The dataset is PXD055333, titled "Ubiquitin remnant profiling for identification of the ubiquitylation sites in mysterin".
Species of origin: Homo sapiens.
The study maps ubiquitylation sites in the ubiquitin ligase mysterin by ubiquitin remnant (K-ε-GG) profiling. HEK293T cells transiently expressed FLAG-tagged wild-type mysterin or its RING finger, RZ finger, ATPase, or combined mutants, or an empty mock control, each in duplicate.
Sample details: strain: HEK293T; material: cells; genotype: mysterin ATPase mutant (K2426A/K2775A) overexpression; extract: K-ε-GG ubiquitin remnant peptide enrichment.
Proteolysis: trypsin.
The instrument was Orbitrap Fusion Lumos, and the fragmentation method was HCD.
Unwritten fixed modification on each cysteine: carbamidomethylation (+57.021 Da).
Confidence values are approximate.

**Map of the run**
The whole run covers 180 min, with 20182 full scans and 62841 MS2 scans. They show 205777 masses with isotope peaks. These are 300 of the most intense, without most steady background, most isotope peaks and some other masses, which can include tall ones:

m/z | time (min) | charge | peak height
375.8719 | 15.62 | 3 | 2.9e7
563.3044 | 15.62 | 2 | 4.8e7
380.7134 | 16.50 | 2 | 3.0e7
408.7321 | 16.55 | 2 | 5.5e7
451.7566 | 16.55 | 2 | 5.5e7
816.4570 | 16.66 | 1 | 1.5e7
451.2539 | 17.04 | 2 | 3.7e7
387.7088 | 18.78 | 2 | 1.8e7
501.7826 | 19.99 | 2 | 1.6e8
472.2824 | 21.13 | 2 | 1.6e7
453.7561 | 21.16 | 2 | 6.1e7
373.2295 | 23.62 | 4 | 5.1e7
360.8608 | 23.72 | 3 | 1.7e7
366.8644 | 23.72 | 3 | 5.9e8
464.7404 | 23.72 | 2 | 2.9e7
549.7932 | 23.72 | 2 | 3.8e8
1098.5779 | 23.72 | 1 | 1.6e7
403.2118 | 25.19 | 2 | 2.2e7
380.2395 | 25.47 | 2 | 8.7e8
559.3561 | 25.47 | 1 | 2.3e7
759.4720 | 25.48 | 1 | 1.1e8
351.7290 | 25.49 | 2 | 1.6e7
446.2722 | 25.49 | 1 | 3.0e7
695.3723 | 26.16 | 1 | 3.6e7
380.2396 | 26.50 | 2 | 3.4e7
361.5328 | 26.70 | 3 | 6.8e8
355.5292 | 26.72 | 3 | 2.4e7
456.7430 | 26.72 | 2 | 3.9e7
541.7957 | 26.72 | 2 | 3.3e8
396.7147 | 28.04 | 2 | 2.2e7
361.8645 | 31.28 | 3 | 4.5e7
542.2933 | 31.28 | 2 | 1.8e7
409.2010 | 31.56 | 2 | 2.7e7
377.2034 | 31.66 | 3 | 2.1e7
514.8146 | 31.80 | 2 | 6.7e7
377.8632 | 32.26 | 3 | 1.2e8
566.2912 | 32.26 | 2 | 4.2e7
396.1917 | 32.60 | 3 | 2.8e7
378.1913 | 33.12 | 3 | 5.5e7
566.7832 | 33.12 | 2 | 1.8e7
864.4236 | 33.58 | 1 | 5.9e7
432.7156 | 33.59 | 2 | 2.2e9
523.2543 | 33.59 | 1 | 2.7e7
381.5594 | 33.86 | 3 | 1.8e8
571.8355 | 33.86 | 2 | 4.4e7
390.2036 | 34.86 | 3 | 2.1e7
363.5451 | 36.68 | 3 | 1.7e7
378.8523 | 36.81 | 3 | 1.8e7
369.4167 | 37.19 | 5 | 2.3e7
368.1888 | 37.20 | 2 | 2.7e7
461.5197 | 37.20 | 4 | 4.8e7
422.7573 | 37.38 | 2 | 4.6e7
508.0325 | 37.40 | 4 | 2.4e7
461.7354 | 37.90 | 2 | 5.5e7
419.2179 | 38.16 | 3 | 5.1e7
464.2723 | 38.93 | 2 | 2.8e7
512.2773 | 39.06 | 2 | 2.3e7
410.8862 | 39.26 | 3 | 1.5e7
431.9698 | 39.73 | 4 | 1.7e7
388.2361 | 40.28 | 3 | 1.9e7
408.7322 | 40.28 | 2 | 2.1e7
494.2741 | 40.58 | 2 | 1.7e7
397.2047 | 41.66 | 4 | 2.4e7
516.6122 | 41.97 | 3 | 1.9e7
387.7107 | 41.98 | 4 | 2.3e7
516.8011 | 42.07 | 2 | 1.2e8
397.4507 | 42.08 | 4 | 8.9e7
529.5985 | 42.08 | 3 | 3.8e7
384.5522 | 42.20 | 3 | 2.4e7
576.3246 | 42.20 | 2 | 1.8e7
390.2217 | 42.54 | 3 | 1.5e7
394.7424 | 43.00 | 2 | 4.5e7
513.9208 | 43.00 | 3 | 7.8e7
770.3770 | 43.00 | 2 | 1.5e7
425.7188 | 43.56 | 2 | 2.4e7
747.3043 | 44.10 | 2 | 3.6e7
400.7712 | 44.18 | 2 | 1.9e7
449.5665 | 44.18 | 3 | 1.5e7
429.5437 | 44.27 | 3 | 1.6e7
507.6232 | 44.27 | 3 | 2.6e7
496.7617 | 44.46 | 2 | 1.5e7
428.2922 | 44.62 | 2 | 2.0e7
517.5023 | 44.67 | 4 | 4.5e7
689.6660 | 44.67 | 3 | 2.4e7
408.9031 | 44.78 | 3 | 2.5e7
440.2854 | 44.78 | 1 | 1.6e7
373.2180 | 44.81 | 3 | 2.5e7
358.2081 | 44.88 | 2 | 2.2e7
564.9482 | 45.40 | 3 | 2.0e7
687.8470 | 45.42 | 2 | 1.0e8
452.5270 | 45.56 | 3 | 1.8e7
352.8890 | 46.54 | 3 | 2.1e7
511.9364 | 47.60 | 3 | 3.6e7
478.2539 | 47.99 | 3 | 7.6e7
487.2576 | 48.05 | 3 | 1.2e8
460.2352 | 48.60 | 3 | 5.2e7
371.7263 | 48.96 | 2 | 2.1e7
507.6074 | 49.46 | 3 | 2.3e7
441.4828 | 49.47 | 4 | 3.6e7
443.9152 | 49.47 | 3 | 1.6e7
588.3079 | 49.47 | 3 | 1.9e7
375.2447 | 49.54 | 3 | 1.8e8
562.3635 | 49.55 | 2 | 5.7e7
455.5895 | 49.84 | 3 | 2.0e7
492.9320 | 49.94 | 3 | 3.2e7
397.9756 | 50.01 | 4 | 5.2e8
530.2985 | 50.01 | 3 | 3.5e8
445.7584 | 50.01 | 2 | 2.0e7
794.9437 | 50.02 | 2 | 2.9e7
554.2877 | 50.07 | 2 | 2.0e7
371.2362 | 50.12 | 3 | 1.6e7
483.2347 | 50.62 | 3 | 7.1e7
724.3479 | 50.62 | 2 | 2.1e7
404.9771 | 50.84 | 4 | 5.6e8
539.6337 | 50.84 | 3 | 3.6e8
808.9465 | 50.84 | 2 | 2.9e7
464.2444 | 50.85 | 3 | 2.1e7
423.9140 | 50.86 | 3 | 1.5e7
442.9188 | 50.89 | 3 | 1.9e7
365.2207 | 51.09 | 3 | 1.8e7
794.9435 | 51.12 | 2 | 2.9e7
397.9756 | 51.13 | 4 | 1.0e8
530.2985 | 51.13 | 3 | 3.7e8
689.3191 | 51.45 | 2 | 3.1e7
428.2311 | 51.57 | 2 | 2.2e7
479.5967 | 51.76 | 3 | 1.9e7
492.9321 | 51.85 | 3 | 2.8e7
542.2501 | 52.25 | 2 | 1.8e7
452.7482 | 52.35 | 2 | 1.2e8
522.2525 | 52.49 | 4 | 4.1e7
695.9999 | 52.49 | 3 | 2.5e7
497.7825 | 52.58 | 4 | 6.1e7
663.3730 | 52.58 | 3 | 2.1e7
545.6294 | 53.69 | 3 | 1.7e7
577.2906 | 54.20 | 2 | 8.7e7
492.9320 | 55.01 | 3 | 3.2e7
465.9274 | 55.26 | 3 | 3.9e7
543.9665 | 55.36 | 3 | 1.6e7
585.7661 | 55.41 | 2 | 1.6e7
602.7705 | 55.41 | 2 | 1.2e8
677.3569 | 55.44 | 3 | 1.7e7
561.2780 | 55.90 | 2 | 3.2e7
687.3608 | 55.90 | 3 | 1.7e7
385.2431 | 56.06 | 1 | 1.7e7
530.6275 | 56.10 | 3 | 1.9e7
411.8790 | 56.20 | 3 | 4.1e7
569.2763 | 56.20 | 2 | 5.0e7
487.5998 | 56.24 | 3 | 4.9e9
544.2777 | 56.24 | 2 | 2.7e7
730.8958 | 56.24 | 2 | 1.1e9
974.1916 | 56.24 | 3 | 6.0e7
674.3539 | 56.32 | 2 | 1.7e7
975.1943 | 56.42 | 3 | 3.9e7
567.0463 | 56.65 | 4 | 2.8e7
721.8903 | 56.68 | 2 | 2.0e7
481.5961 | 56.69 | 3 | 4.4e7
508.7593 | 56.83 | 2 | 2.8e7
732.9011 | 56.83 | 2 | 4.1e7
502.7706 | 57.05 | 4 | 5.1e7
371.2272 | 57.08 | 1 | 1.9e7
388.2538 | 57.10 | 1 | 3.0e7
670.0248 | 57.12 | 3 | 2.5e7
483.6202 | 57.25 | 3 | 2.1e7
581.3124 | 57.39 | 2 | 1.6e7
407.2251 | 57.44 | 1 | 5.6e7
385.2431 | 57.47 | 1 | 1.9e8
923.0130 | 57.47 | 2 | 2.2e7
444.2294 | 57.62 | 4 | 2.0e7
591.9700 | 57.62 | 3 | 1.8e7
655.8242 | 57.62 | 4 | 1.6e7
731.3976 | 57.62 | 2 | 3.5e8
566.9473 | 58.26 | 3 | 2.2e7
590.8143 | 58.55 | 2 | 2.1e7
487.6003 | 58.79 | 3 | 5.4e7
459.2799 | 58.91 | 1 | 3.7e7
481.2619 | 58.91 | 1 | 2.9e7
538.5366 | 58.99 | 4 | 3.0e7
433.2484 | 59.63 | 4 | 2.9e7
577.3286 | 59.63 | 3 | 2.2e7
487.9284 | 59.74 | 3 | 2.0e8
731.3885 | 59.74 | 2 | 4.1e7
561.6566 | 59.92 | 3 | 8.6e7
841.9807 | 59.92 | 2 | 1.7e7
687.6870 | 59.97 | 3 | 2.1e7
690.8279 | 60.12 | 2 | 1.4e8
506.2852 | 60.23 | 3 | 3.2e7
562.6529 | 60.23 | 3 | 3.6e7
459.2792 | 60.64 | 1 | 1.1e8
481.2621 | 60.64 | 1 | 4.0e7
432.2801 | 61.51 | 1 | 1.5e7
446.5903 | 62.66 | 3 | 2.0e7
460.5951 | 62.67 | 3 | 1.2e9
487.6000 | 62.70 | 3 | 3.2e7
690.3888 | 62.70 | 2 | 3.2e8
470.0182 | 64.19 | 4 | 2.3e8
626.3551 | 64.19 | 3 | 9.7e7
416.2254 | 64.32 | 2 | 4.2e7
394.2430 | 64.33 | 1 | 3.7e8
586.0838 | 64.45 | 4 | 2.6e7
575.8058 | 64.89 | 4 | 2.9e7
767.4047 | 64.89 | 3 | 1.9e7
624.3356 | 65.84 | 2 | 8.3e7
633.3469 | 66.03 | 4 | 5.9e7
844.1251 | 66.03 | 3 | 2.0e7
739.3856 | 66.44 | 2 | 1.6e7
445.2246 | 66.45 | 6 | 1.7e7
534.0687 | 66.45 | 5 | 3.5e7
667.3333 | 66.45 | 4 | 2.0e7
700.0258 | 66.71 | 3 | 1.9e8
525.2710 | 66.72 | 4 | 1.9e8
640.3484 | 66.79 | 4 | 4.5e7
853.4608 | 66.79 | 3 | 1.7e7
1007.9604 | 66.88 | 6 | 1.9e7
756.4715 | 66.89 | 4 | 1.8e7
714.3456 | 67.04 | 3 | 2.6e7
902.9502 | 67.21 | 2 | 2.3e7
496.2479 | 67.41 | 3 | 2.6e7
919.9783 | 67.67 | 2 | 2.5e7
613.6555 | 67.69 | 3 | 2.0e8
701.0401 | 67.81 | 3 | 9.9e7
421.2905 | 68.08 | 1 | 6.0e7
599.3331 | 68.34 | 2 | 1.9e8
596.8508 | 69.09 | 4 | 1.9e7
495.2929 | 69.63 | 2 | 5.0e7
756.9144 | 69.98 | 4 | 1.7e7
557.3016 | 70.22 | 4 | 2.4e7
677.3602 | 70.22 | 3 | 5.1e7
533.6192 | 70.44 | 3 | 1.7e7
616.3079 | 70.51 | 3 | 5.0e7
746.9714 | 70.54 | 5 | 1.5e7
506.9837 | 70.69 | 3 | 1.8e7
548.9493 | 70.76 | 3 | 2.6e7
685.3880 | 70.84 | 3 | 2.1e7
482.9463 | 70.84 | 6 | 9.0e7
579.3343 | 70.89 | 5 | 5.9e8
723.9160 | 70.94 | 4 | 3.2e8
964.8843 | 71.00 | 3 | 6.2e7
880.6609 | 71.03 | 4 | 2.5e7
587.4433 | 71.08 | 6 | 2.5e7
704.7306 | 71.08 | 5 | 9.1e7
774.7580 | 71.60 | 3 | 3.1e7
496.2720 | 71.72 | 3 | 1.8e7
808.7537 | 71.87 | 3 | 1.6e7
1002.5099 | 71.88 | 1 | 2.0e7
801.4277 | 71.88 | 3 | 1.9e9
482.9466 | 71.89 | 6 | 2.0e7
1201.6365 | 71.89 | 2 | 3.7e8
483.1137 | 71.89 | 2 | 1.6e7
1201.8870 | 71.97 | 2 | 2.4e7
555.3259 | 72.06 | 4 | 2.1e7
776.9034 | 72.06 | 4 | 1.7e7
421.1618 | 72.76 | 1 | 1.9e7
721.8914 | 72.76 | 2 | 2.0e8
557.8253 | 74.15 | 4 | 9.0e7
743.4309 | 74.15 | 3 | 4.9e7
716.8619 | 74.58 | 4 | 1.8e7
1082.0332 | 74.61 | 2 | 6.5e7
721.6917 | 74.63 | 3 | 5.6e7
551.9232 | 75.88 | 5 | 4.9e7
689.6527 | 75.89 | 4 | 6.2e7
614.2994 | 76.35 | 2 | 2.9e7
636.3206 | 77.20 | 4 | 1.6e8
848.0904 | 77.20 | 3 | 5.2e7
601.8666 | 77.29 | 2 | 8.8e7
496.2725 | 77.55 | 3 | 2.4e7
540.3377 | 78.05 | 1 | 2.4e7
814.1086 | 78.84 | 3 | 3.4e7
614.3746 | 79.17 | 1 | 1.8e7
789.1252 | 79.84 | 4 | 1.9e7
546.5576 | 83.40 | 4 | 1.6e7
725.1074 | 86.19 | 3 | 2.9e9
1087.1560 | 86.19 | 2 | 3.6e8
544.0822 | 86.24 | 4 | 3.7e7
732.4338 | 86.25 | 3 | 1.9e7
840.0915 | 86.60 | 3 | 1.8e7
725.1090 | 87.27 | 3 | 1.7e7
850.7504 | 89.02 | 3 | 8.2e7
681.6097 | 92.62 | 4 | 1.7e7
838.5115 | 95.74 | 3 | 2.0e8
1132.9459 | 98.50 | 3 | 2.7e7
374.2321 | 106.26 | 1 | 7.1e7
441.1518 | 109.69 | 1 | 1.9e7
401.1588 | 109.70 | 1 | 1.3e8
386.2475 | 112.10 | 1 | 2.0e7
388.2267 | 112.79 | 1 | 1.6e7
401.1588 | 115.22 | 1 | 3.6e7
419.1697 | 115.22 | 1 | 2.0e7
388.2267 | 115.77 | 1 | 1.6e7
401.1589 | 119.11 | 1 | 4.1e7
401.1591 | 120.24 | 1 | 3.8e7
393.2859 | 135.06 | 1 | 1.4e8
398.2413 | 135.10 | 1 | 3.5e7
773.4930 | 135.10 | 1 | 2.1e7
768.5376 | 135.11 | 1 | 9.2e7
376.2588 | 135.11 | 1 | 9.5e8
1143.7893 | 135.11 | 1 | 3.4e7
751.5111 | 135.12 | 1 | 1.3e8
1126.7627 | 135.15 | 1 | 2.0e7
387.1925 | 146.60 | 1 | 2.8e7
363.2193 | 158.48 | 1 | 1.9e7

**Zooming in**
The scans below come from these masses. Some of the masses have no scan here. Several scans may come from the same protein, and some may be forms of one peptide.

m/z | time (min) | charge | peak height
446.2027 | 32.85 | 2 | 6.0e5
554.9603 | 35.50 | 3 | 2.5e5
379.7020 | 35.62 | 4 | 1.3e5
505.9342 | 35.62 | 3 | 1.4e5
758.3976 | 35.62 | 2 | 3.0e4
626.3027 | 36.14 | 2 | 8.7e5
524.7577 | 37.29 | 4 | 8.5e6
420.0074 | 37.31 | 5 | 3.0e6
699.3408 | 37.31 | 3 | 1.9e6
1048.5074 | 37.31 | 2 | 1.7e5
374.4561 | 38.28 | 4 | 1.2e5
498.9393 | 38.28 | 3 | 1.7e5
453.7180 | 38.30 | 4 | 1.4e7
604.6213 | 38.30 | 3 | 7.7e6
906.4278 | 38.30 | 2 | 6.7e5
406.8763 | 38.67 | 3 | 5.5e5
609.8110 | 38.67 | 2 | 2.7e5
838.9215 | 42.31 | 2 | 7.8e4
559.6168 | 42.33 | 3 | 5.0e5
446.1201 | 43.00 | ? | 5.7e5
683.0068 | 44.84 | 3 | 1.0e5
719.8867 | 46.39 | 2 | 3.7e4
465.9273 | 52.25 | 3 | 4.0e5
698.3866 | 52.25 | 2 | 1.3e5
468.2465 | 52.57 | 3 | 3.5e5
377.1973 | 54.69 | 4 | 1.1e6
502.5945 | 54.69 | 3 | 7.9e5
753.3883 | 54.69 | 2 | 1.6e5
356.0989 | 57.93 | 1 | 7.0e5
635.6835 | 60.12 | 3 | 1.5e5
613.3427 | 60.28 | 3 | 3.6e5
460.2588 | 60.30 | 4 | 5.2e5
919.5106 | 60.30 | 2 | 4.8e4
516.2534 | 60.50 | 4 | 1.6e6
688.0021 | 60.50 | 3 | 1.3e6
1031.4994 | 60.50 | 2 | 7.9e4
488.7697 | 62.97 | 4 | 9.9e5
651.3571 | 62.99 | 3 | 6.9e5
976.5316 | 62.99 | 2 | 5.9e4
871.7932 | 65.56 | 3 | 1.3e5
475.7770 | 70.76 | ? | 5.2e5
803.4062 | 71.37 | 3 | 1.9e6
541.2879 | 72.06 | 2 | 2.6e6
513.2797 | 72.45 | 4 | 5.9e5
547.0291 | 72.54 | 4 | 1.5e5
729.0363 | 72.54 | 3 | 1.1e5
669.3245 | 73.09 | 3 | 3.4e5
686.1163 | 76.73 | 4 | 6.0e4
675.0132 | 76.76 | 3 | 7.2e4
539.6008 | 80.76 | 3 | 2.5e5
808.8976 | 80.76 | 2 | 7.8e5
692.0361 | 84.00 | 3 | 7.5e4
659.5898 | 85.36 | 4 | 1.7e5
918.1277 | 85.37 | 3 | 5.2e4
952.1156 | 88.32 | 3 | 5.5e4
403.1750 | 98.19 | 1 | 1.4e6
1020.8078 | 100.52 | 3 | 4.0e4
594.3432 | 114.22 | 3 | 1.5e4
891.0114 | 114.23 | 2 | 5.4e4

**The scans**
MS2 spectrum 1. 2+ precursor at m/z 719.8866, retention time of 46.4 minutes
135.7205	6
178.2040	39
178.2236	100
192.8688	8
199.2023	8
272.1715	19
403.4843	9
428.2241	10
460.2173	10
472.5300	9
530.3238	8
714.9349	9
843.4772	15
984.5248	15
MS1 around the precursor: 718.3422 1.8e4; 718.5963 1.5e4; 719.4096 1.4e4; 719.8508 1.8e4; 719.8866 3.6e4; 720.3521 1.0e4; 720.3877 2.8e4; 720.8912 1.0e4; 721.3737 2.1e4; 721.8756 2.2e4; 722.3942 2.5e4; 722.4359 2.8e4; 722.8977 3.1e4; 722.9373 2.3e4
Match: [-17.0265]-QLEK[+114.0429]AVSGKEPR
How sure: 0.55
From: 26S proteasome non-ATPase regulatory subunit 3 (PSMD3, O43242), if the peptide is right
Explained peaks:
272.17 y2
843.48 y8

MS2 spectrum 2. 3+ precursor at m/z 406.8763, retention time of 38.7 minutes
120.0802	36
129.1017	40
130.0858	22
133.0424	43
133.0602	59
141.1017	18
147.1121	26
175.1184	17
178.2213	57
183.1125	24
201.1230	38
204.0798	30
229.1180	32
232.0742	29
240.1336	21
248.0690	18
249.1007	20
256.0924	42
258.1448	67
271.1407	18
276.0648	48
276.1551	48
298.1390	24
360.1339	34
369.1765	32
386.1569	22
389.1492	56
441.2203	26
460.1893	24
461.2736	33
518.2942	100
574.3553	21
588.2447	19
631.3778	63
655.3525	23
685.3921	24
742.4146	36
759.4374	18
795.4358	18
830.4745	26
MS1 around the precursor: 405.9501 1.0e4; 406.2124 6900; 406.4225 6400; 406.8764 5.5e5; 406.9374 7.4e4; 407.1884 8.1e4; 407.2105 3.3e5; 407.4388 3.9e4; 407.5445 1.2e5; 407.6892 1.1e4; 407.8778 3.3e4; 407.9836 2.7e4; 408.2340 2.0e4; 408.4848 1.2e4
Match: LDCAQLK[+114.0429]EK
How sure: 0.99
From: 2',3'-cyclic-nucleotide 3'-phosphodiesterase (CNP, P09543)
Explained peaks:
129.10 y1-H2O
130.09 y1-NH3
133.04 Imm-C(cam)
147.11 y1
201.12 a2
204.08 internal-CA-CO
229.12 b2
232.07 internal-CA
248.07 internal-DC-CO
258.14 y2-H2O
276.06 internal-DC
276.16 y2
360.13 internal-CAQ
389.15 b3
460.19 b4
518.29 y3
588.24 b5
631.38 y4
742.41 y5-NH3
759.44 y5
830.47 y6

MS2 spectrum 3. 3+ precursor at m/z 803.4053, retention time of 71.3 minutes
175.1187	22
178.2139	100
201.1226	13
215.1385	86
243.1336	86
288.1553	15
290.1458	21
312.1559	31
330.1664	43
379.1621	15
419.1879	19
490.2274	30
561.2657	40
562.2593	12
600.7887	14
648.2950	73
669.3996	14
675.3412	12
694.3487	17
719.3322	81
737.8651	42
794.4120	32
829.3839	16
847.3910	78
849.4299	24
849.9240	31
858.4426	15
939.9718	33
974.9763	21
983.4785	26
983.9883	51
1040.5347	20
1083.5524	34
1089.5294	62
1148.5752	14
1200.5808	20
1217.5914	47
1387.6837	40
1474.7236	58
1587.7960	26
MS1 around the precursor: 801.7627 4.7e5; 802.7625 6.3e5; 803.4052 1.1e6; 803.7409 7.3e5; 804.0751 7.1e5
Match: LESLSYQLSGLQK[+114.0429]QASAAEDR
How sure: 0.99
From: Lamin-B2 (LMNB2, Q03252)
Explained peaks:
175.12 y1
201.12 internal-SL
215.14 a2
243.13 b2
288.16 internal-SLS
290.15 y2
312.16 b3-H2O
330.17 b3
379.16 internal-SYQ
419.19 y3
490.23 y4
561.27 y5
600.79 y10-NH3^2
648.30 y6
675.34 b6-H2O
694.35 y12^2
719.33 y7
737.87 y13^2
794.41 y14^2
829.38 y8-H2O
847.39 y8
849.43 y15-H2O^2
849.92 y15-NH3^2
858.44 y15^2
939.97 y16^2
974.98 y17-NH3^2
983.48 y17^2
983.99 y17^2 iso1
1083.55 y19^2
1089.53 y9
1217.59 y10
1387.68 y12
1474.72 y13
1587.80 y14

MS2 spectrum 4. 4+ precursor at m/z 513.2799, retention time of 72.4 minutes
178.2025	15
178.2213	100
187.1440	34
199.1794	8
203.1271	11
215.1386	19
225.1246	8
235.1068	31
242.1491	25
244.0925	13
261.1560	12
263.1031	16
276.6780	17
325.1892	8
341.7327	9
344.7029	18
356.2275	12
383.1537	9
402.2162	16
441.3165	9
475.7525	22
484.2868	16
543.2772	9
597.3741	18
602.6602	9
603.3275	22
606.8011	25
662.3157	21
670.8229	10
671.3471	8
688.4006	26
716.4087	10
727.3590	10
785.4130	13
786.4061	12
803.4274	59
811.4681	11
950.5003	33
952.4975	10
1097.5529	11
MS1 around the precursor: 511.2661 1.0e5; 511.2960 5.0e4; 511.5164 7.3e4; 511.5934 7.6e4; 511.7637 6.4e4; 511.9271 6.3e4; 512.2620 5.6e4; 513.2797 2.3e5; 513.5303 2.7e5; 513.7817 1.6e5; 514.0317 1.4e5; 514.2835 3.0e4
Match: IQK[+114.0429]LLQDFFN[+0.9840]GKELNK
How sure: 0.40
From: Heat shock cognate 71 kDa protein (HSPA8, P11142) (or a close relative), if the peptide is right
Explained peaks:
225.12 b2-NH3
235.11 internal-DF-CO
242.15 b2
244.09 internal-QD
261.16 y2
263.10 internal-DF
344.70 y6^2
356.23 y3-H2O
402.22 y7^2
475.75 y8^2
484.29 b3
597.37 b4
606.80 y10^2
662.32 y11-NH3^2
670.82 y11^2
688.40 y6
727.36 y12^2
785.41 y7-H2O
786.41 y7-NH3
803.43 y7
950.50 y8
952.50 b15^2
1097.55 y9

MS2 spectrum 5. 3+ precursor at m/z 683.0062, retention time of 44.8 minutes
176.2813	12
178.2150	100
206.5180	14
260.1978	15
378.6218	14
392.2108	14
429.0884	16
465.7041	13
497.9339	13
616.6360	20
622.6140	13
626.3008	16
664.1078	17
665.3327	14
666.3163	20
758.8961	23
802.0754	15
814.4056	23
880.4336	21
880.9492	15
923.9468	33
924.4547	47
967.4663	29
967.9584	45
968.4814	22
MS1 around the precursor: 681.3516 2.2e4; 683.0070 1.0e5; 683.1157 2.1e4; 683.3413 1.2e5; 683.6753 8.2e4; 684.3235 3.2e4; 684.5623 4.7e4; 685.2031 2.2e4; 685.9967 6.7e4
Match: LSSDQNDK[+114.0429]AASAAREELK
How sure: 0.75
Other contenders: LSSDQNDKAASAAREELK[+114.0429] 0.10
From: Lamin-B2 (LMNB2, Q03252)
Explained peaks under the best match:
260.20 y2
758.90 y13^2
814.41 y14-NH3^2
880.43 y15^2
923.95 y16^2
924.45 y16^2 iso1
967.47 y17^2

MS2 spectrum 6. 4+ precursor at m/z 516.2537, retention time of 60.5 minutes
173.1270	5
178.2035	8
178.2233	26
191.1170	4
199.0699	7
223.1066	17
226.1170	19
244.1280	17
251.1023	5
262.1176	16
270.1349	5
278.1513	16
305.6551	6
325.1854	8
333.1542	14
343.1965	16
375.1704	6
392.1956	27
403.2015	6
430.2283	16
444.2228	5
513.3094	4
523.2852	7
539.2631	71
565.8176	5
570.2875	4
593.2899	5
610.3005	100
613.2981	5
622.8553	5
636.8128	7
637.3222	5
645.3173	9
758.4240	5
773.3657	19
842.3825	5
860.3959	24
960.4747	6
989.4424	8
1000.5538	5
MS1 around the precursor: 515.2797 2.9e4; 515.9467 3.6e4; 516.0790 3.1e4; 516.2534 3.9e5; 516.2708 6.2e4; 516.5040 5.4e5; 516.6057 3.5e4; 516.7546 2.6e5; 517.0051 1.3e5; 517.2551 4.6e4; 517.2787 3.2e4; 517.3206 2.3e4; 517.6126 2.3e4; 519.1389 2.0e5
Match: DKVSSK[+114.0429]NSLESYAFNMK
How sure: 0.99
From: Heat shock cognate 71 kDa protein (HSPA8, P11142)
Explained peaks:
223.11 internal-SY-CO
226.12 b2-H2O
244.13 b2
251.10 internal-SY
262.12 internal-FN
270.13 y4^2
278.15 y2
305.66 y5^2
325.19 b3-H2O
333.15 internal-AFN
343.20 b3
375.17 y3-NH3
392.20 y3
430.23 b4
539.26 y4
593.29 b10-NH3^2
610.30 y5
636.81 b11-NH3^2
645.32 b11^2
773.37 y6
842.38 y7-H2O
860.40 y7
960.47 b8
989.44 y8

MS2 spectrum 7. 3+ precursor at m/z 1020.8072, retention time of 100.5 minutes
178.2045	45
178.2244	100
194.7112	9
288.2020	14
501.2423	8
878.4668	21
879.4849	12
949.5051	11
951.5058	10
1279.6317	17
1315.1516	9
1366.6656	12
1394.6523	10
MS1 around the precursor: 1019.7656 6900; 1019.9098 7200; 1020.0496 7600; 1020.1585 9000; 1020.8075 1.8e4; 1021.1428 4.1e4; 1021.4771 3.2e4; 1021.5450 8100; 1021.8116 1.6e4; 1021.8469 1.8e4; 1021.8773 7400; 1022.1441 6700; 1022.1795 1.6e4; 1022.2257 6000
Match: [+42.0106]-MEMEKEFEQIDK[+114.0429]SGSWAAIYQDIR
How sure: 0.35
Other contenders: [+42.0106]-MEMEK[+114.0429]EFEQIDKSGSWAAIYQDIR 0.25
From: Tyrosine-protein phosphatase non-receptor type 1 (PTPN1, P18031), if the peptide is right
Explained peaks under the best match:
288.20 y2
878.47 y7
949.51 y8
1279.63 y11
1366.67 y12

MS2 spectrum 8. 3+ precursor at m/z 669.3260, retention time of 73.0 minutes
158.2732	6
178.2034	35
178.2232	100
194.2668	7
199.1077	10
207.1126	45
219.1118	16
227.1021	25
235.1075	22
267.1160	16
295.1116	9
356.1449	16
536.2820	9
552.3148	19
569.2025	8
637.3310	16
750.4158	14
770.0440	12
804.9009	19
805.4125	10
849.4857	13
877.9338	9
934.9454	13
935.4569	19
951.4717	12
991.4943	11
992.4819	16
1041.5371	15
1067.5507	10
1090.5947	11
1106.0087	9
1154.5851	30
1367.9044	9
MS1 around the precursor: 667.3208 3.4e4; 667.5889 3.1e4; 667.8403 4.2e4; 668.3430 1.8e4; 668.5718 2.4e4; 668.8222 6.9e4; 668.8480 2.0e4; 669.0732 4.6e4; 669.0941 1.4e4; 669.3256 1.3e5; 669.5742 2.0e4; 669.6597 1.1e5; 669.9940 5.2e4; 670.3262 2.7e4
Match: SFYPEEVSSMVLTK[+114.0429]M[+15.9949]K
How sure: 0.95
From: Heat shock cognate 71 kDa protein (HSPA8, P11142)
Explained peaks:
207.11 a2
235.11 b2
356.14 internal-PEE
536.28 y3
637.33 y4
750.42 y5
804.90 y13^2
849.49 y6
1067.55 y8
1090.59 y9-CH4SO
1154.59 y9

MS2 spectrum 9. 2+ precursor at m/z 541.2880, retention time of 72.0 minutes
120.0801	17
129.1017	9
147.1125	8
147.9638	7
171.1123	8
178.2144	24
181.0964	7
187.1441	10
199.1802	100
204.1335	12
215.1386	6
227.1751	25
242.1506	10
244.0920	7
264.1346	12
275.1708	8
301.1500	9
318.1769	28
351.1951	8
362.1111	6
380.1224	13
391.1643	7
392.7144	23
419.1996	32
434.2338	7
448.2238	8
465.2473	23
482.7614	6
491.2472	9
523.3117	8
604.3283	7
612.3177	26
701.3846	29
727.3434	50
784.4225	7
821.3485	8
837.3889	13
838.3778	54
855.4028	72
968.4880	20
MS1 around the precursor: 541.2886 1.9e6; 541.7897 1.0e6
Match: LLQDFFNGK
How sure: 0.99
From: Heat shock cognate 71 kDa protein (HSPA8, P11142) (or a close relative)
Explained peaks:
120.08 Imm-F
129.10 y1-H2O
147.11 y1
199.18 a2
204.13 y2
227.18 b2
242.15 internal-LQ
244.09 internal-QD
301.15 y3-NH3
318.18 y3
391.16 internal-QDF
419.20 y7-H2O^2
448.22 y4-NH3
465.25 y4
612.32 y5
727.34 y6
837.39 y7-H2O
838.38 y7-NH3
855.40 y7
968.49 y8

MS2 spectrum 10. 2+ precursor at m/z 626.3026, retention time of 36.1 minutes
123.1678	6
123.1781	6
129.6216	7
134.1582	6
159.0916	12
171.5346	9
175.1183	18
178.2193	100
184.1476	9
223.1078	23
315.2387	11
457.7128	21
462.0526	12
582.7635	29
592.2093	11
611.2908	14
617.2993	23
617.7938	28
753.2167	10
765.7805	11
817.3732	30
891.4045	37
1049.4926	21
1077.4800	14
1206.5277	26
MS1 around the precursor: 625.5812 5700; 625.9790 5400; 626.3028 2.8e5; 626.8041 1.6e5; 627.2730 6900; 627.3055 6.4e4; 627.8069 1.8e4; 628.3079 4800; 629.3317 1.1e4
Match: no reliable match

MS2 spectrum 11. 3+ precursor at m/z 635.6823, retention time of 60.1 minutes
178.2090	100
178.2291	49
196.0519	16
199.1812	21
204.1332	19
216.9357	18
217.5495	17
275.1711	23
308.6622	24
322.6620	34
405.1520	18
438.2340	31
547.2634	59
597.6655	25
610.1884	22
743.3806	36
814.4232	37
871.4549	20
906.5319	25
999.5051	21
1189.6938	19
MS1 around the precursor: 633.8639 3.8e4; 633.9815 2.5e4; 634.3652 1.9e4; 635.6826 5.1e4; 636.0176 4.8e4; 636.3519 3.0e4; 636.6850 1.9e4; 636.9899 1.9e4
Match: GRDAFPVAGQK[+114.0429]LIYAGK
How sure: 0.99
From: UV excision repair protein RAD23 homolog A (RAD23A, P54725)
Explained peaks:
204.13 y2
275.17 y3
322.66 b6^2
438.23 y4
547.26 b5
743.38 b7
814.42 b8
871.45 b9
906.53 y7
999.51 b10

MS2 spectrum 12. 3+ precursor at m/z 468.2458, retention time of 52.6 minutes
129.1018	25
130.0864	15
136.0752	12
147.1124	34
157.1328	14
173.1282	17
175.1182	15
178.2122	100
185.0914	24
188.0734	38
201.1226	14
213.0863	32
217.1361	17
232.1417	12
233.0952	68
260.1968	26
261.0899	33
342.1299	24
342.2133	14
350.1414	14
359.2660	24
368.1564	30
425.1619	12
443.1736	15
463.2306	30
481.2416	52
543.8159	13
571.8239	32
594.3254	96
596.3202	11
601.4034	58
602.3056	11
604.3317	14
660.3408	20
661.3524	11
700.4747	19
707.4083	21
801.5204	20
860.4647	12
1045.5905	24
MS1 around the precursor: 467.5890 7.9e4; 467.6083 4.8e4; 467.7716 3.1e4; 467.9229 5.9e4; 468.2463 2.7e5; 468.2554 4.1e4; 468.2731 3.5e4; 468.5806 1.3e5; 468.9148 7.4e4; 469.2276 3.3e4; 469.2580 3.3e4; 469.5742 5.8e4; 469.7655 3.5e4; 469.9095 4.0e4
Match: MEPDETVK[+114.0429]VLK
How sure: 0.99
From: UV excision repair protein RAD23 homolog A (RAD23A, P54725)
Explained peaks:
129.10 y1-H2O
130.09 y1-NH3
147.11 y1
233.10 a2
260.20 y2
261.09 b2
342.13 internal-EPD
359.27 y3
571.82 y9^2
601.40 y4
700.47 y5
801.52 y6
1045.59 y8

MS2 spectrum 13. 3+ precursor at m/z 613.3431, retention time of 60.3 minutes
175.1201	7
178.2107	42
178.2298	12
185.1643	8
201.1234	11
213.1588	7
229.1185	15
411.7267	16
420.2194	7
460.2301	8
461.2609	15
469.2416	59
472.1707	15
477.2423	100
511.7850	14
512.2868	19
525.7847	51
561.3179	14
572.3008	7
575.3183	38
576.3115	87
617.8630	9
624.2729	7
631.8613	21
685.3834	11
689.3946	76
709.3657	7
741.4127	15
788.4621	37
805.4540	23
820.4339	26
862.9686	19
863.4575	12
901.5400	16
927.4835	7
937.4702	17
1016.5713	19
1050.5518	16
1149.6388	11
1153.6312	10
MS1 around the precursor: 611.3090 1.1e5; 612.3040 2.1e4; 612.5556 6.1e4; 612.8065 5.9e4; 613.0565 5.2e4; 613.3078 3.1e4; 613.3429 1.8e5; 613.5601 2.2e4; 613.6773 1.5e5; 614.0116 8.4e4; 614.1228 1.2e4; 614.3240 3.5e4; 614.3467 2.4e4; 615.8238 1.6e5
Match: LDKSQIHDIVLVGGSTR
How sure: 0.99
From: Heat shock cognate 71 kDa protein (HSPA8, P11142)
Explained peaks:
175.12 y1
185.16 internal-IV-CO
201.12 a2
213.16 internal-IV
229.12 b2
411.73 b7^2
420.22 y4
460.23 b8-H2O^2
469.24 b8^2
477.24 y5
525.78 b9^2
572.30 b5
575.32 b10^2
576.31 y6
631.86 b11^2
685.38 b6
689.39 y7
741.41 y14^2
788.46 y8
805.45 y15^2
862.97 y16^2
901.54 y9
937.47 b8
1016.57 y10
1050.55 b9
1149.64 b10
1153.63 y11

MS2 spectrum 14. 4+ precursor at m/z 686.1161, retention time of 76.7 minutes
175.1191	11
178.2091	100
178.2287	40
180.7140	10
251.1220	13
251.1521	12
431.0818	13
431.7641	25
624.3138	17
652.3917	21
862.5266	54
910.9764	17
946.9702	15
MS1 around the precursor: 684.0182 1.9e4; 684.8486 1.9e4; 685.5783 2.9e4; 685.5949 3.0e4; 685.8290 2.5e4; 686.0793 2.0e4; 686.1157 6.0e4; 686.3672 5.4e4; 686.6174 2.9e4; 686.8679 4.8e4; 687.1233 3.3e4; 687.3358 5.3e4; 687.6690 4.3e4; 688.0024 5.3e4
Match: HLMELNALDK[+114.0429]QEELTPLGVHLAR
How sure: 0.60
From: ATP-dependent DNA/RNA helicase DHX36 (DHX36, Q9H2U1), if the peptide is right
Explained peaks:
175.12 y1
251.15 b2
431.76 y8^2
624.31 b5
652.39 y6
862.53 y8

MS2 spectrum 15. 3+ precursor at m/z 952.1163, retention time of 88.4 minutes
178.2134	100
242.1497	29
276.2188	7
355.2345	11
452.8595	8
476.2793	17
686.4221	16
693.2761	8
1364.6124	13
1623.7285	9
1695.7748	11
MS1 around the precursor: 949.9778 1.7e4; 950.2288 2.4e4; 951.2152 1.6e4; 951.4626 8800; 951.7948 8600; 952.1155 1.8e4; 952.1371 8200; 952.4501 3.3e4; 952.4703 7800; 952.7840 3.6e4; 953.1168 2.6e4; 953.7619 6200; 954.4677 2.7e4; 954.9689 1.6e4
Match: LQLLDGEYEVAMQEMEECPISK[+114.0429]K
How sure: 0.90
From: Polycomb protein SUZ12 (SUZ12, Q15022)
Explained peaks:
242.15 b2
355.23 b3
476.28 y3
686.42 y5
1364.61 y10
1623.73 y12

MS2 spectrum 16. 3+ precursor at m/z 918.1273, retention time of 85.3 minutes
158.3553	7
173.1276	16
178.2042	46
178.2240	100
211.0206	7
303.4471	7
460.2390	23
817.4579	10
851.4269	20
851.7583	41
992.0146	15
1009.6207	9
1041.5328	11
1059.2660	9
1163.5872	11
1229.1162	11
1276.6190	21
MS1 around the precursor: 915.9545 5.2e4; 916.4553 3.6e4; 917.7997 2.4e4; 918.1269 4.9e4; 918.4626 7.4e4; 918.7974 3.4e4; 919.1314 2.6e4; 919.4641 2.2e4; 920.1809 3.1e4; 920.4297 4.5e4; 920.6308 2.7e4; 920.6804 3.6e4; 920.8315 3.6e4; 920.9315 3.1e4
Match: SLPEEDVAEIQHAEEFLIK[+114.0429]PESK
How sure: 0.60
From: H/ACA ribonucleoprotein complex subunit DKC1 (DKC1, O60832), if the peptide is right
Explained peaks:
173.13 a2
460.24 y4
992.01 y16^2
1041.53 y17^2
1163.59 y19^2
1276.62 y21^2

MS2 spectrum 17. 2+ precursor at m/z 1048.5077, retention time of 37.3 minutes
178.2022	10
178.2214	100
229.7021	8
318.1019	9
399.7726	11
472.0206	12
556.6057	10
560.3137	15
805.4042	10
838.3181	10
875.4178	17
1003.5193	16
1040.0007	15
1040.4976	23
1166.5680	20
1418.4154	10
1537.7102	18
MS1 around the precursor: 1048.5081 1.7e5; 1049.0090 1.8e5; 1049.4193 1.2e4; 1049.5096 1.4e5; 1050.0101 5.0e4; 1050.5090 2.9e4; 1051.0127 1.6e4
Match: MVQEAEK[+114.0429]YKAEDEKQR
How sure: 0.90
From: Heat shock cognate 71 kDa protein (HSPA8, P11142)
Explained peaks:
560.31 y4
875.42 y7
1003.52 y8
1040.00 precursor-NH3^2
1040.50 precursor-NH3^2 iso1
1166.57 y9

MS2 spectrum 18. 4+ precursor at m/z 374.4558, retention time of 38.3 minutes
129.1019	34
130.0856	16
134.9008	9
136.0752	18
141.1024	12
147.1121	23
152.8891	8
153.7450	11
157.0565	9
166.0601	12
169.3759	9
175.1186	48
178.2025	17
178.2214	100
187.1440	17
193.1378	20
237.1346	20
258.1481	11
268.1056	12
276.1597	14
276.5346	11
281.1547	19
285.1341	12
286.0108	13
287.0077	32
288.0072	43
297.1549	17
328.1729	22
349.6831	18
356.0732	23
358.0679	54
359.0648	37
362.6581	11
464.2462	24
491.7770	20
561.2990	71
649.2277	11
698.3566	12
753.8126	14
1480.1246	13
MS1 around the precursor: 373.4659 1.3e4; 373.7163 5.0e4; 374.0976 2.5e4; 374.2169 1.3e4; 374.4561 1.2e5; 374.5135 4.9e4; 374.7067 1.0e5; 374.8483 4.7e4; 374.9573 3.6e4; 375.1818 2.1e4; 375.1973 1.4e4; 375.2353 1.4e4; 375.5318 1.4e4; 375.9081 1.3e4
Match: EGGVLK[+114.0429]VHPTSTR
How sure: 0.90
From: Inositol-3-phosphate synthase 1 (ISYNA1, Q9NPH2)
Explained peaks:
175.12 y1
281.15 y5^2
349.68 y6^2
464.25 y4
561.30 y5
698.36 y6

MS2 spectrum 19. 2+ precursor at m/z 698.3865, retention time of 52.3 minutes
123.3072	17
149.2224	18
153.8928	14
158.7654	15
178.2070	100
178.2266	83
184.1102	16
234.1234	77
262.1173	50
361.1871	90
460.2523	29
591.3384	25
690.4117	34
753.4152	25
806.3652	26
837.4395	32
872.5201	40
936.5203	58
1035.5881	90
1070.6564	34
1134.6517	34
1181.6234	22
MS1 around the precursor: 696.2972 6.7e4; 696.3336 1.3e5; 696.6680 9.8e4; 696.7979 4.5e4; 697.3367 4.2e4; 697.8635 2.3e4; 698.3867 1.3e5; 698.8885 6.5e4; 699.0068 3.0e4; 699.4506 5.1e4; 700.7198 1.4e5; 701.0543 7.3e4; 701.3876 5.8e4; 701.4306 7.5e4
Match: NFVVVM[+15.9949]VTK[+114.0429]TK
How sure: 0.95
From: UV excision repair protein RAD23 homolog A (RAD23A, P54725)
Explained peaks:
234.12 a2
262.12 b2
361.19 b3
460.25 b4
591.34 y4
690.41 y5
837.44 y6
872.52 y7-CH4SO
936.52 y7
1035.59 y8
1070.66 y9-CH4SO
1134.65 y9

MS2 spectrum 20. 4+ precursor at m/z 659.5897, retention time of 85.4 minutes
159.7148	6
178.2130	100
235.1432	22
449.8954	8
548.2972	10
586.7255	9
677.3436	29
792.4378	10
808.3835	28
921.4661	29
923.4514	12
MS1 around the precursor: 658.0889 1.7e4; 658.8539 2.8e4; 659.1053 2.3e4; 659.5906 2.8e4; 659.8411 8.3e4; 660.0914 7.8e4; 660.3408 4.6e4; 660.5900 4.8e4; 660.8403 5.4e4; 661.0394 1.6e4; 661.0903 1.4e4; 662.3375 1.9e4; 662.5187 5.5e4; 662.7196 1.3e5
Match: VYAFLHIPVQSASDSVLMEMK[+114.0429]R
How sure: 0.60
From: Threonylcarbamoyladenosine tRNA methylthiotransferase (CDKAL1, Q5VV42), if the peptide is right
Explained peaks:
235.14 a2
548.30 y3
677.34 y4
808.38 y5
921.47 y6

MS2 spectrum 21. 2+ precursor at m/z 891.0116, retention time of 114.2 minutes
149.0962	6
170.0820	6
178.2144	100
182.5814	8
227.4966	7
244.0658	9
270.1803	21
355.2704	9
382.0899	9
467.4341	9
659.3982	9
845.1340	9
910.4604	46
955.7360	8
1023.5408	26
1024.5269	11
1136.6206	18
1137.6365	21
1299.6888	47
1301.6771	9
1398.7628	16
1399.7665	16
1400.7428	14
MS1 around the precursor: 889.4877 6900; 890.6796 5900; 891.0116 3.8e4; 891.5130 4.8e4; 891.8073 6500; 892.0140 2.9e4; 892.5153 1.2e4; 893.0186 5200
Match: LVGLVYILPAAYFWR
How sure: 0.90
From: Heme A synthase COX15 (COX15, Q7KZN9)
Explained peaks:
270.18 b3
910.46 y7
1023.54 y8
1136.62 y9
1299.69 y10
1398.76 y11
1399.77 y11 iso1

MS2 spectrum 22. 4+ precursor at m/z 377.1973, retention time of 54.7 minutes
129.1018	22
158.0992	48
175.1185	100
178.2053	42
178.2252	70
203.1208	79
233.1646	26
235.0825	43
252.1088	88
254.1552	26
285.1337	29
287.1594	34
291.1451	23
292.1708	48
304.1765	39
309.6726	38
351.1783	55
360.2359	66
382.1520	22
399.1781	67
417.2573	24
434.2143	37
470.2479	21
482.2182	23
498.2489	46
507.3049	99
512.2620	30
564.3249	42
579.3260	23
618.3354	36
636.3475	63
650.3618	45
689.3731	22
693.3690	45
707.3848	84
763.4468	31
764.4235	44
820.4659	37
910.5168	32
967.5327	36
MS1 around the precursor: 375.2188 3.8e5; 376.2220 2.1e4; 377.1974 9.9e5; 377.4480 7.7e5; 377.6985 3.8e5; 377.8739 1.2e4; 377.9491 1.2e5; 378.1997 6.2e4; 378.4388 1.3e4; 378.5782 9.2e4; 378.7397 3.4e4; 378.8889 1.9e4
Match: MVNHFIAEFK[+114.0429]R
How sure: 0.99
From: Heat shock cognate 71 kDa protein (HSPA8, P11142)
Explained peaks:
175.12 y1
203.12 a2
417.26 y2
482.22 b4
564.32 y3
693.37 y4

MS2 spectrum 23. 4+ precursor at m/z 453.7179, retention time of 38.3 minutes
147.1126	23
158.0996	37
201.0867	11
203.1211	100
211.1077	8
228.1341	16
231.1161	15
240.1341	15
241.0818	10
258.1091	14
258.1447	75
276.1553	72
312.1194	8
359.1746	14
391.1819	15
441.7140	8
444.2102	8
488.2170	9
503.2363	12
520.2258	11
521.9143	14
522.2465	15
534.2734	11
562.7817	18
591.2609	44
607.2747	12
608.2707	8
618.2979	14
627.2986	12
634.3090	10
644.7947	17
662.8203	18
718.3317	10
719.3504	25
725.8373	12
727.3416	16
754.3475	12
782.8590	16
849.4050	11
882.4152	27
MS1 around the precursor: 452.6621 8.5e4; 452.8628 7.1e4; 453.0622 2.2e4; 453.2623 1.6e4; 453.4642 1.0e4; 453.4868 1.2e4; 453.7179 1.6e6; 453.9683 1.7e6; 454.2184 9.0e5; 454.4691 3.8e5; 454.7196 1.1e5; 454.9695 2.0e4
Relative to scan 17, this peptide measures about 284.16 Da lighter. Shifted by that mass: that scan's y4 to 276.16 (y2 here), y7 to 591.26 (y5 here), y8 to 719.35 (y6 here), y9 to 882.42 (y7 here).
Match: MVQEAEK[+114.0429]YKAEDEK
How sure: 0.99
From: Heat shock cognate 71 kDa protein (HSPA8, P11142)
Explained peaks:
147.11 y1
201.09 internal-EA
203.12 a2
228.13 internal-VQ
231.12 b2
258.11 internal-QE
258.14 y2-H2O
276.16 y2
359.17 b3
391.18 y3
441.71 y7^2
444.21 internal-KAED
488.22 b4
520.23 y4
562.78 y8^2
591.26 y5
618.30 y9-H2O^2
627.30 y9^2
662.82 y10^2
718.33 y11-H2O^2
719.35 y6
727.34 y11^2
782.86 y12-NH3^2
882.42 y7

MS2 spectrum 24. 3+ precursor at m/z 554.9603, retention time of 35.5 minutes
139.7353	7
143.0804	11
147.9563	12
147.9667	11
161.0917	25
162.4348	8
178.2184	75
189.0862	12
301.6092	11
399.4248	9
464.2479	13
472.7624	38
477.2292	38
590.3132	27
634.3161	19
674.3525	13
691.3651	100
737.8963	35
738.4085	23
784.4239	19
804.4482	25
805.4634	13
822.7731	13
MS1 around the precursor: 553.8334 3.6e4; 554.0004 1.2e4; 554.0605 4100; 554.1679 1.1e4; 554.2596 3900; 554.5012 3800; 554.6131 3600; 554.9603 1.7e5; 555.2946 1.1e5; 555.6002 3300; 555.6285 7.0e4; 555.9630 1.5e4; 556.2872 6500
Match: STGKENK[+114.0429]ITITNDK
How sure: 0.50
Other contenders: STGK[+114.0429]ENKITITNDK 0.35
From: Heat shock cognate 71 kDa protein (HSPA8, P11142) (or a close relative)
Explained peaks under the best match:
161.09 a2
189.09 b2
477.23 y4
590.31 y5
691.37 y6
737.90 y12^2
804.45 y7

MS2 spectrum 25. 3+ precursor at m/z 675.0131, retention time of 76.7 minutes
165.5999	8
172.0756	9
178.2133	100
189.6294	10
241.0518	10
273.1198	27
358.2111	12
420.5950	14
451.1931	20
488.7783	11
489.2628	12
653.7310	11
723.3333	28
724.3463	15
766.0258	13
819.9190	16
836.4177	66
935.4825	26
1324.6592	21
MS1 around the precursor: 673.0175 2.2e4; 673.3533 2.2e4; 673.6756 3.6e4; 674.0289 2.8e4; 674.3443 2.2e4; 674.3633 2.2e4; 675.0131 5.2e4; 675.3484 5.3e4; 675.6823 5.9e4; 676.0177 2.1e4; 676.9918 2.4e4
Match: TGNLAK[+114.0429]FNQVLDQFGEK
How sure: 0.90
From: 26S proteasome non-ATPase regulatory subunit 3 (PSMD3, O43242)
Explained peaks:
273.12 b3
723.33 y6
836.42 y7
935.48 y8
1324.66 y11

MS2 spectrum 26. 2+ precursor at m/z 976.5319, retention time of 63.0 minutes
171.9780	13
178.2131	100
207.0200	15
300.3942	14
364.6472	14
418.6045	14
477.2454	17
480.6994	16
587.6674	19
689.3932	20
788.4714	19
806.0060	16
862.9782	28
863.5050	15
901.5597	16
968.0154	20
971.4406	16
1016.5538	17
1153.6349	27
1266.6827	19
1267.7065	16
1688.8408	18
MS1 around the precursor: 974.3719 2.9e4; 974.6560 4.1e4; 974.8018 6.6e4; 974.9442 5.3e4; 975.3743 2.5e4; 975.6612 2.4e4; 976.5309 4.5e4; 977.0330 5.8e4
Relative to scan 13, the neutral mass is about 114.04 Da heavier. Shared peaks include scan 13's y5, y7, y8, y9, y10 and y11.
Match: LDK[+114.0429]SQIHDIVLVGGSTR
How sure: 0.90
From: Heat shock cognate 71 kDa protein (HSPA8, P11142)
Explained peaks:
477.25 y5
689.39 y7
788.47 y8
901.56 y9
968.02 precursor-NH3^2
1016.55 y10
1153.63 y11

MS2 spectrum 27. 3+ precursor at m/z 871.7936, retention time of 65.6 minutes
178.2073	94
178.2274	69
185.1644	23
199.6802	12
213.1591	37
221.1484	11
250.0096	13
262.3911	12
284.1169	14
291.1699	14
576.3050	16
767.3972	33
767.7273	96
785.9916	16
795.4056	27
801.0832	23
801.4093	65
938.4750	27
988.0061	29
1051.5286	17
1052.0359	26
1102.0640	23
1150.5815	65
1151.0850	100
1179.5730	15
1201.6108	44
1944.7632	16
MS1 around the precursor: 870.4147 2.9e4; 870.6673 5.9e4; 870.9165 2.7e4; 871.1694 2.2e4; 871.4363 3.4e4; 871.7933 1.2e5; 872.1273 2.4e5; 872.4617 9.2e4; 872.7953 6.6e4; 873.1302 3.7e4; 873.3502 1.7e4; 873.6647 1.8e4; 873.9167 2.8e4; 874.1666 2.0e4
Match: VLTPTQVK[+114.0429]NRPTSISWDGLDSGK
How sure: 0.85
From: Phosphatidylethanolamine-binding protein 1 (PEBP1, P30086)
Explained peaks:
185.16 a2
213.16 b2
291.17 y3
576.31 y6
767.40 y20^3
1051.53 y18^2
1052.04 y18^2 iso1
1102.06 y19^2
1150.58 y20^2
1151.09 y20^2 iso1

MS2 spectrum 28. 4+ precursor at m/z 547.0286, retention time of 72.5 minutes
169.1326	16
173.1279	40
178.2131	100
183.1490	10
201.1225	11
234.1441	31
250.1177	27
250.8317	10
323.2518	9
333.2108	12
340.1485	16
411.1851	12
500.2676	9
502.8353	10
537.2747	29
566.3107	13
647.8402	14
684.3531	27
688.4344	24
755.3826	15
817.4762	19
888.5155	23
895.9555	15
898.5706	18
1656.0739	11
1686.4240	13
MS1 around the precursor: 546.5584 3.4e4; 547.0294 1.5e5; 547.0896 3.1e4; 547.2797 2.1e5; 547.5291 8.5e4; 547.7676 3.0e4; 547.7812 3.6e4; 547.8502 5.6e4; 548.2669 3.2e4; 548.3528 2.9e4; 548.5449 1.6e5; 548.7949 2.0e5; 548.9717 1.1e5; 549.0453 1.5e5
Match: NYLHYSLYDQAEK[+114.0429]LVSK
How sure: 0.90
From: 26S proteasome non-ATPase regulatory subunit 3 (PSMD3, O43242)
Explained peaks:
234.14 y2
250.12 a2
333.21 y3
566.31 y9^2
647.84 y10^2
688.43 y5
817.48 y6
888.52 y7

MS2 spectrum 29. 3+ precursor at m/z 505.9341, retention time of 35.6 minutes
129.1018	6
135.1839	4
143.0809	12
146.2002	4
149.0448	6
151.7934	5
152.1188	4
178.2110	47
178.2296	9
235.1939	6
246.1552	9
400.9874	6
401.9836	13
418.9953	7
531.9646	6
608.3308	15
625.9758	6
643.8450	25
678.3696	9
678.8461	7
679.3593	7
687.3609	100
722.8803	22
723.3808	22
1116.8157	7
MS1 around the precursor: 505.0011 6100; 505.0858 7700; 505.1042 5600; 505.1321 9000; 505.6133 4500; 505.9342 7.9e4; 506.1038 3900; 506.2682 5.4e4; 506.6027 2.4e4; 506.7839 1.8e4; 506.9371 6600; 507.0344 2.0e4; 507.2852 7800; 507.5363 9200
Match: AASAAREELK[+114.0429]EAR
How sure: 0.90
From: Lamin-B2 (LMNB2, Q03252)
Explained peaks:
143.08 b2
246.16 y2
608.33 y9^2
643.85 y10^2
678.85 y11-NH3^2
687.36 y11^2
722.88 y12^2
723.38 y12^2 iso1

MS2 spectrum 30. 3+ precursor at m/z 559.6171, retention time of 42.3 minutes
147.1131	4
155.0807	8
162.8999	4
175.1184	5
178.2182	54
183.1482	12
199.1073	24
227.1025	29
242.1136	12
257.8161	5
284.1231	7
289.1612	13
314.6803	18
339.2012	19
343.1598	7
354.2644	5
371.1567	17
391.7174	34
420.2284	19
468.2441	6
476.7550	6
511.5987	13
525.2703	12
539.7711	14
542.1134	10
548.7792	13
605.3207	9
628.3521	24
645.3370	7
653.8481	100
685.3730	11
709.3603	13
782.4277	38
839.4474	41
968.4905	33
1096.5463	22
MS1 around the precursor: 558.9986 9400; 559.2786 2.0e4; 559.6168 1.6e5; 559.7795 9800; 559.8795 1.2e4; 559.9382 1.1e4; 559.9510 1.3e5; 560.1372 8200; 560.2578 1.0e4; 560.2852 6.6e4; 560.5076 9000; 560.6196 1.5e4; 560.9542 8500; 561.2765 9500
Match: SGPEPLQEGPGPK[+114.0429]GGR
How sure: 0.99
From: Coronin-7 (CORO7, P57737)
Explained peaks:
155.08 internal-GP
175.12 y1
199.11 internal-PE-CO
227.10 internal-PE
242.11 b3
284.12 internal-GPE
289.16 y3
314.68 y5^2
339.20 internal-PLQ
343.16 a4
371.16 b4
391.72 y7^2
420.23 y8^2
468.24 internal-EPLQ
511.60 y14^3
525.27 internal-PLQEG
539.77 y10-H2O^2
548.78 y10^2
605.32 y11^2
628.35 y5
645.34 y12-NH3^2
653.85 y12^2
685.37 y6
782.43 y7
839.45 y8
968.49 y9
1096.55 y10

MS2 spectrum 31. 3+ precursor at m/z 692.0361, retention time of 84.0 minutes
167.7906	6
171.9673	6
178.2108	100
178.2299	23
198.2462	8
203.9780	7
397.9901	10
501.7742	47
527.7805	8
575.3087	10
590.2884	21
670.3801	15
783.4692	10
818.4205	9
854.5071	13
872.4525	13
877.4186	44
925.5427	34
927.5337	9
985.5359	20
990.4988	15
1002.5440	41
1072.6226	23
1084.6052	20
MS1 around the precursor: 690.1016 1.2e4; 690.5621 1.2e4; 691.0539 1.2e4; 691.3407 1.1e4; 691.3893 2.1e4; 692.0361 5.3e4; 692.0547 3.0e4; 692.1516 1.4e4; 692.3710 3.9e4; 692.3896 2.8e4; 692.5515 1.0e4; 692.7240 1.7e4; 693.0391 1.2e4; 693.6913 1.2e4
Match: SSAGLDK[+114.0429]VIVLWTANTER
How sure: 0.90
From: Inositol-3-phosphate synthase 1 (ISYNA1, Q9NPH2)
Explained peaks:
590.29 y5
872.45 b8
877.42 y7
985.54 b9
990.50 y8
1084.61 b10

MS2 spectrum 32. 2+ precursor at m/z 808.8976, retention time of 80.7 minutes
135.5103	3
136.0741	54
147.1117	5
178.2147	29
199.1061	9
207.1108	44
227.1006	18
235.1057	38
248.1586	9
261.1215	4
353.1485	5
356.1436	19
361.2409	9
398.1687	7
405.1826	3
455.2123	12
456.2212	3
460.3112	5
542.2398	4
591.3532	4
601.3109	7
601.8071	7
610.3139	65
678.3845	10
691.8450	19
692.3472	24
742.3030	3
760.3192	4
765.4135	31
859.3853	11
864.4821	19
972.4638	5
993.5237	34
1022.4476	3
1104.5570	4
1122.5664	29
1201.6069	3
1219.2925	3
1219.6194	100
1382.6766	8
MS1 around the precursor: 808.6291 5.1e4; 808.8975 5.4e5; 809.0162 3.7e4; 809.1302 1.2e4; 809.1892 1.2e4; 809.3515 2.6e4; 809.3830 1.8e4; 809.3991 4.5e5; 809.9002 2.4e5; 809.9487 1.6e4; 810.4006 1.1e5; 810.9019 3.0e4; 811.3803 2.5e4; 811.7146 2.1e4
Compared with scan 8, the neutral mass is about 389.18 Da lighter. Recurring here: that scan's b2. Shifted by that mass: scan 8's y3 to 147.11 (y1 here), y4 to 248.16 (y2 here), y5 to 361.24 (y3 here), y6 to 460.31 (y4 here), y8 to 678.38 (y6 here).
Match: SFYPEEVSSMVLTK
How sure: 0.99
From: Heat shock cognate 71 kDa protein (HSPA8, P11142)
Explained peaks:
136.07 Imm-Y
147.11 y1
199.11 internal-PE-CO
207.11 a2
227.10 internal-PE
235.11 b2
248.16 y2
261.12 internal-YP
356.14 internal-PEE
361.24 y3
398.17 b3
455.21 internal-PEEV
460.31 y4
542.24 internal-PEEVS
591.35 y5
601.31 y11-H2O^2
601.81 y11-H2O^2 iso1
610.31 y11^2
678.38 y6
691.85 y12^2
692.35 y12^2 iso1
765.41 y7
864.48 y8
993.52 y9
1104.56 y10-H2O
1122.57 y10
1201.61 y11-H2O
1219.62 y11
1382.68 y12

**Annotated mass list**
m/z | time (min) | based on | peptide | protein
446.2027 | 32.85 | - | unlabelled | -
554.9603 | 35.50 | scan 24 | STGKENK[+114.0429]ITITNDK (site uncertain) | HSPA8 (or a close relative)
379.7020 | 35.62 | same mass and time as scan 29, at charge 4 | AASAAREELK[+114.0429]EAR | LMNB2
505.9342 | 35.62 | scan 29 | AASAAREELK[+114.0429]EAR | LMNB2
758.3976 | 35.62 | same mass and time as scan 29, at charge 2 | AASAAREELK[+114.0429]EAR | LMNB2
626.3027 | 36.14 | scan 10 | unlabelled | -
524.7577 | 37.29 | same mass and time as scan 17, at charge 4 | MVQEAEK[+114.0429]YKAEDEKQR | HSPA8
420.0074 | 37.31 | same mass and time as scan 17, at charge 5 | MVQEAEK[+114.0429]YKAEDEKQR | HSPA8
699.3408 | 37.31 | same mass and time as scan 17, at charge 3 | MVQEAEK[+114.0429]YKAEDEKQR | HSPA8
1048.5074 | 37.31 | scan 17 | MVQEAEK[+114.0429]YKAEDEKQR | HSPA8
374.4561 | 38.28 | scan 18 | EGGVLK[+114.0429]VHPTSTR | ISYNA1
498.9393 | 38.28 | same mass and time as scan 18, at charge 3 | EGGVLK[+114.0429]VHPTSTR | ISYNA1
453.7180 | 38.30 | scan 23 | MVQEAEK[+114.0429]YKAEDEK | HSPA8
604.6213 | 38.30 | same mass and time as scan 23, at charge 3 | MVQEAEK[+114.0429]YKAEDEK | HSPA8
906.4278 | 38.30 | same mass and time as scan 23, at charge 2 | MVQEAEK[+114.0429]YKAEDEK | HSPA8
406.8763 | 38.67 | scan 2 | LDCAQLK[+114.0429]EK | CNP
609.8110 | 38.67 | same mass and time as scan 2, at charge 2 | LDCAQLK[+114.0429]EK | CNP
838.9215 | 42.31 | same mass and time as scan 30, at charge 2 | SGPEPLQEGPGPK[+114.0429]GGR | CORO7
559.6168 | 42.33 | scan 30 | SGPEPLQEGPGPK[+114.0429]GGR | CORO7
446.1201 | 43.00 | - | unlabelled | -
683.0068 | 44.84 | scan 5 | LSSDQNDK[+114.0429]AASAAREELK (site uncertain) | LMNB2
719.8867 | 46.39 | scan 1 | [-17.0265]-QLEK[+114.0429]AVSGKEPR (uncertain) | PSMD3, if the peptide is right
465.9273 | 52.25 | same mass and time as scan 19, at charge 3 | NFVVVM[+15.9949]VTK[+114.0429]TK | RAD23A
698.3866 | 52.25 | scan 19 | NFVVVM[+15.9949]VTK[+114.0429]TK | RAD23A
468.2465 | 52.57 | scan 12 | MEPDETVK[+114.0429]VLK | RAD23A
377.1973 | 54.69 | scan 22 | MVNHFIAEFK[+114.0429]R | HSPA8
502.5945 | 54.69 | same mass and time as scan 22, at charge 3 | MVNHFIAEFK[+114.0429]R | HSPA8
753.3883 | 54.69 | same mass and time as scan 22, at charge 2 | MVNHFIAEFK[+114.0429]R | HSPA8
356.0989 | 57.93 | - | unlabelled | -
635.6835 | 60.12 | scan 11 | GRDAFPVAGQK[+114.0429]LIYAGK | RAD23A
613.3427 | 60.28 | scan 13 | LDKSQIHDIVLVGGSTR | HSPA8
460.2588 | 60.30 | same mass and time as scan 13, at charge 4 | LDKSQIHDIVLVGGSTR | HSPA8
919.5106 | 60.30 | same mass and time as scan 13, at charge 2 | LDKSQIHDIVLVGGSTR | HSPA8
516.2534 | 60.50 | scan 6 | DKVSSK[+114.0429]NSLESYAFNMK | HSPA8
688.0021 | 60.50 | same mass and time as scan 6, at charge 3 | DKVSSK[+114.0429]NSLESYAFNMK | HSPA8
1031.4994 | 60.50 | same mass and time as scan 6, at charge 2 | DKVSSK[+114.0429]NSLESYAFNMK | HSPA8
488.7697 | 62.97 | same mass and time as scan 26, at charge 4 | LDK[+114.0429]SQIHDIVLVGGSTR | HSPA8
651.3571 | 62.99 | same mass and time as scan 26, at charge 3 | LDK[+114.0429]SQIHDIVLVGGSTR | HSPA8
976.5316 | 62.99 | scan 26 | LDK[+114.0429]SQIHDIVLVGGSTR | HSPA8
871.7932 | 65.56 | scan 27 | VLTPTQVK[+114.0429]NRPTSISWDGLDSGK | PEBP1
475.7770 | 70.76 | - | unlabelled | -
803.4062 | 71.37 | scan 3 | LESLSYQLSGLQK[+114.0429]QASAAEDR | LMNB2
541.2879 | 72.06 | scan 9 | LLQDFFNGK | HSPA8 (or a close relative)
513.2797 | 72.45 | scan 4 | IQK[+114.0429]LLQDFFN[+0.9840]GKELNK (only a guess) | HSPA8 (or a close relative), if the peptide is right
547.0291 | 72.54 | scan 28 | NYLHYSLYDQAEK[+114.0429]LVSK | PSMD3
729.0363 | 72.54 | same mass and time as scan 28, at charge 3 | NYLHYSLYDQAEK[+114.0429]LVSK | PSMD3
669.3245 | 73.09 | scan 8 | SFYPEEVSSMVLTK[+114.0429]M[+15.9949]K | HSPA8
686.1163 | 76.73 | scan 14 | HLMELNALDK[+114.0429]QEELTPLGVHLAR (uncertain) | DHX36, if the peptide is right
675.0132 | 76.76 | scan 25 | TGNLAK[+114.0429]FNQVLDQFGEK | PSMD3
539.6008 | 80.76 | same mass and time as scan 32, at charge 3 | SFYPEEVSSMVLTK | HSPA8
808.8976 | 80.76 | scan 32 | SFYPEEVSSMVLTK | HSPA8
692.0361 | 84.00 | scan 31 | SSAGLDK[+114.0429]VIVLWTANTER | ISYNA1
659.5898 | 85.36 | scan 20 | VYAFLHIPVQSASDSVLMEMK[+114.0429]R (uncertain) | CDKAL1, if the peptide is right
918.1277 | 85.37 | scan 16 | SLPEEDVAEIQHAEEFLIK[+114.0429]PESK (uncertain) | DKC1, if the peptide is right
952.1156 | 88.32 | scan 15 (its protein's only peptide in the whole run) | LQLLDGEYEVAMQEMEECPISK[+114.0429]K | SUZ12 (rests on one peptide)
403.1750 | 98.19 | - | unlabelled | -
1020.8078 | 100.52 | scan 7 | [+42.0106]-MEMEKEFEQIDK[+114.0429]SGSWAAIYQDIR (only a guess) | PTPN1, if the peptide is right
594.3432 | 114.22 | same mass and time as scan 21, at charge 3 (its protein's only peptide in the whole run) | LVGLVYILPAAYFWR | COX15 (rests on one peptide)
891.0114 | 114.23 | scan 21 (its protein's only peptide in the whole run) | LVGLVYILPAAYFWR | COX15 (rests on one peptide)

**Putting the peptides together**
- Scans 3, 5 and 29: 3 peptides of Lamin-B2 (LMNB2, Q03252). These scans cover residues 291-311 and 314-334 of its 620 residues.
- Scans 6, 8, 9, 13, 17, 22, 23, 24, 26 and 32: 9 peptides of Heat shock cognate 71 kDa protein (HSPA8, P11142). These scans cover residues 113-128, 237-247, 326-342, 349-357, 494-507 and 518-550 of its 646 residues. 2 of the peptides could also come from a close relative. Scan 4 may belong here too.
- Scans 11, 12 and 19: 3 peptides of UV excision repair protein RAD23 homolog A (RAD23A, P54725). These scans cover residues 19-29, 37-53 and 70-80 of its 363 residues.
- Scans 18 and 31: 2 peptides of Inositol-3-phosphate synthase 1 (ISYNA1, Q9NPH2). These scans cover residues 35-47 and 216-233 of its 558 residues.
- Scans 25 and 28: 2 peptides of 26S proteasome non-ATPase regulatory subunit 3 (PSMD3, O43242). These scans cover residues 257-273 and 369-385 of its 534 residues. Scan 1 may belong here too.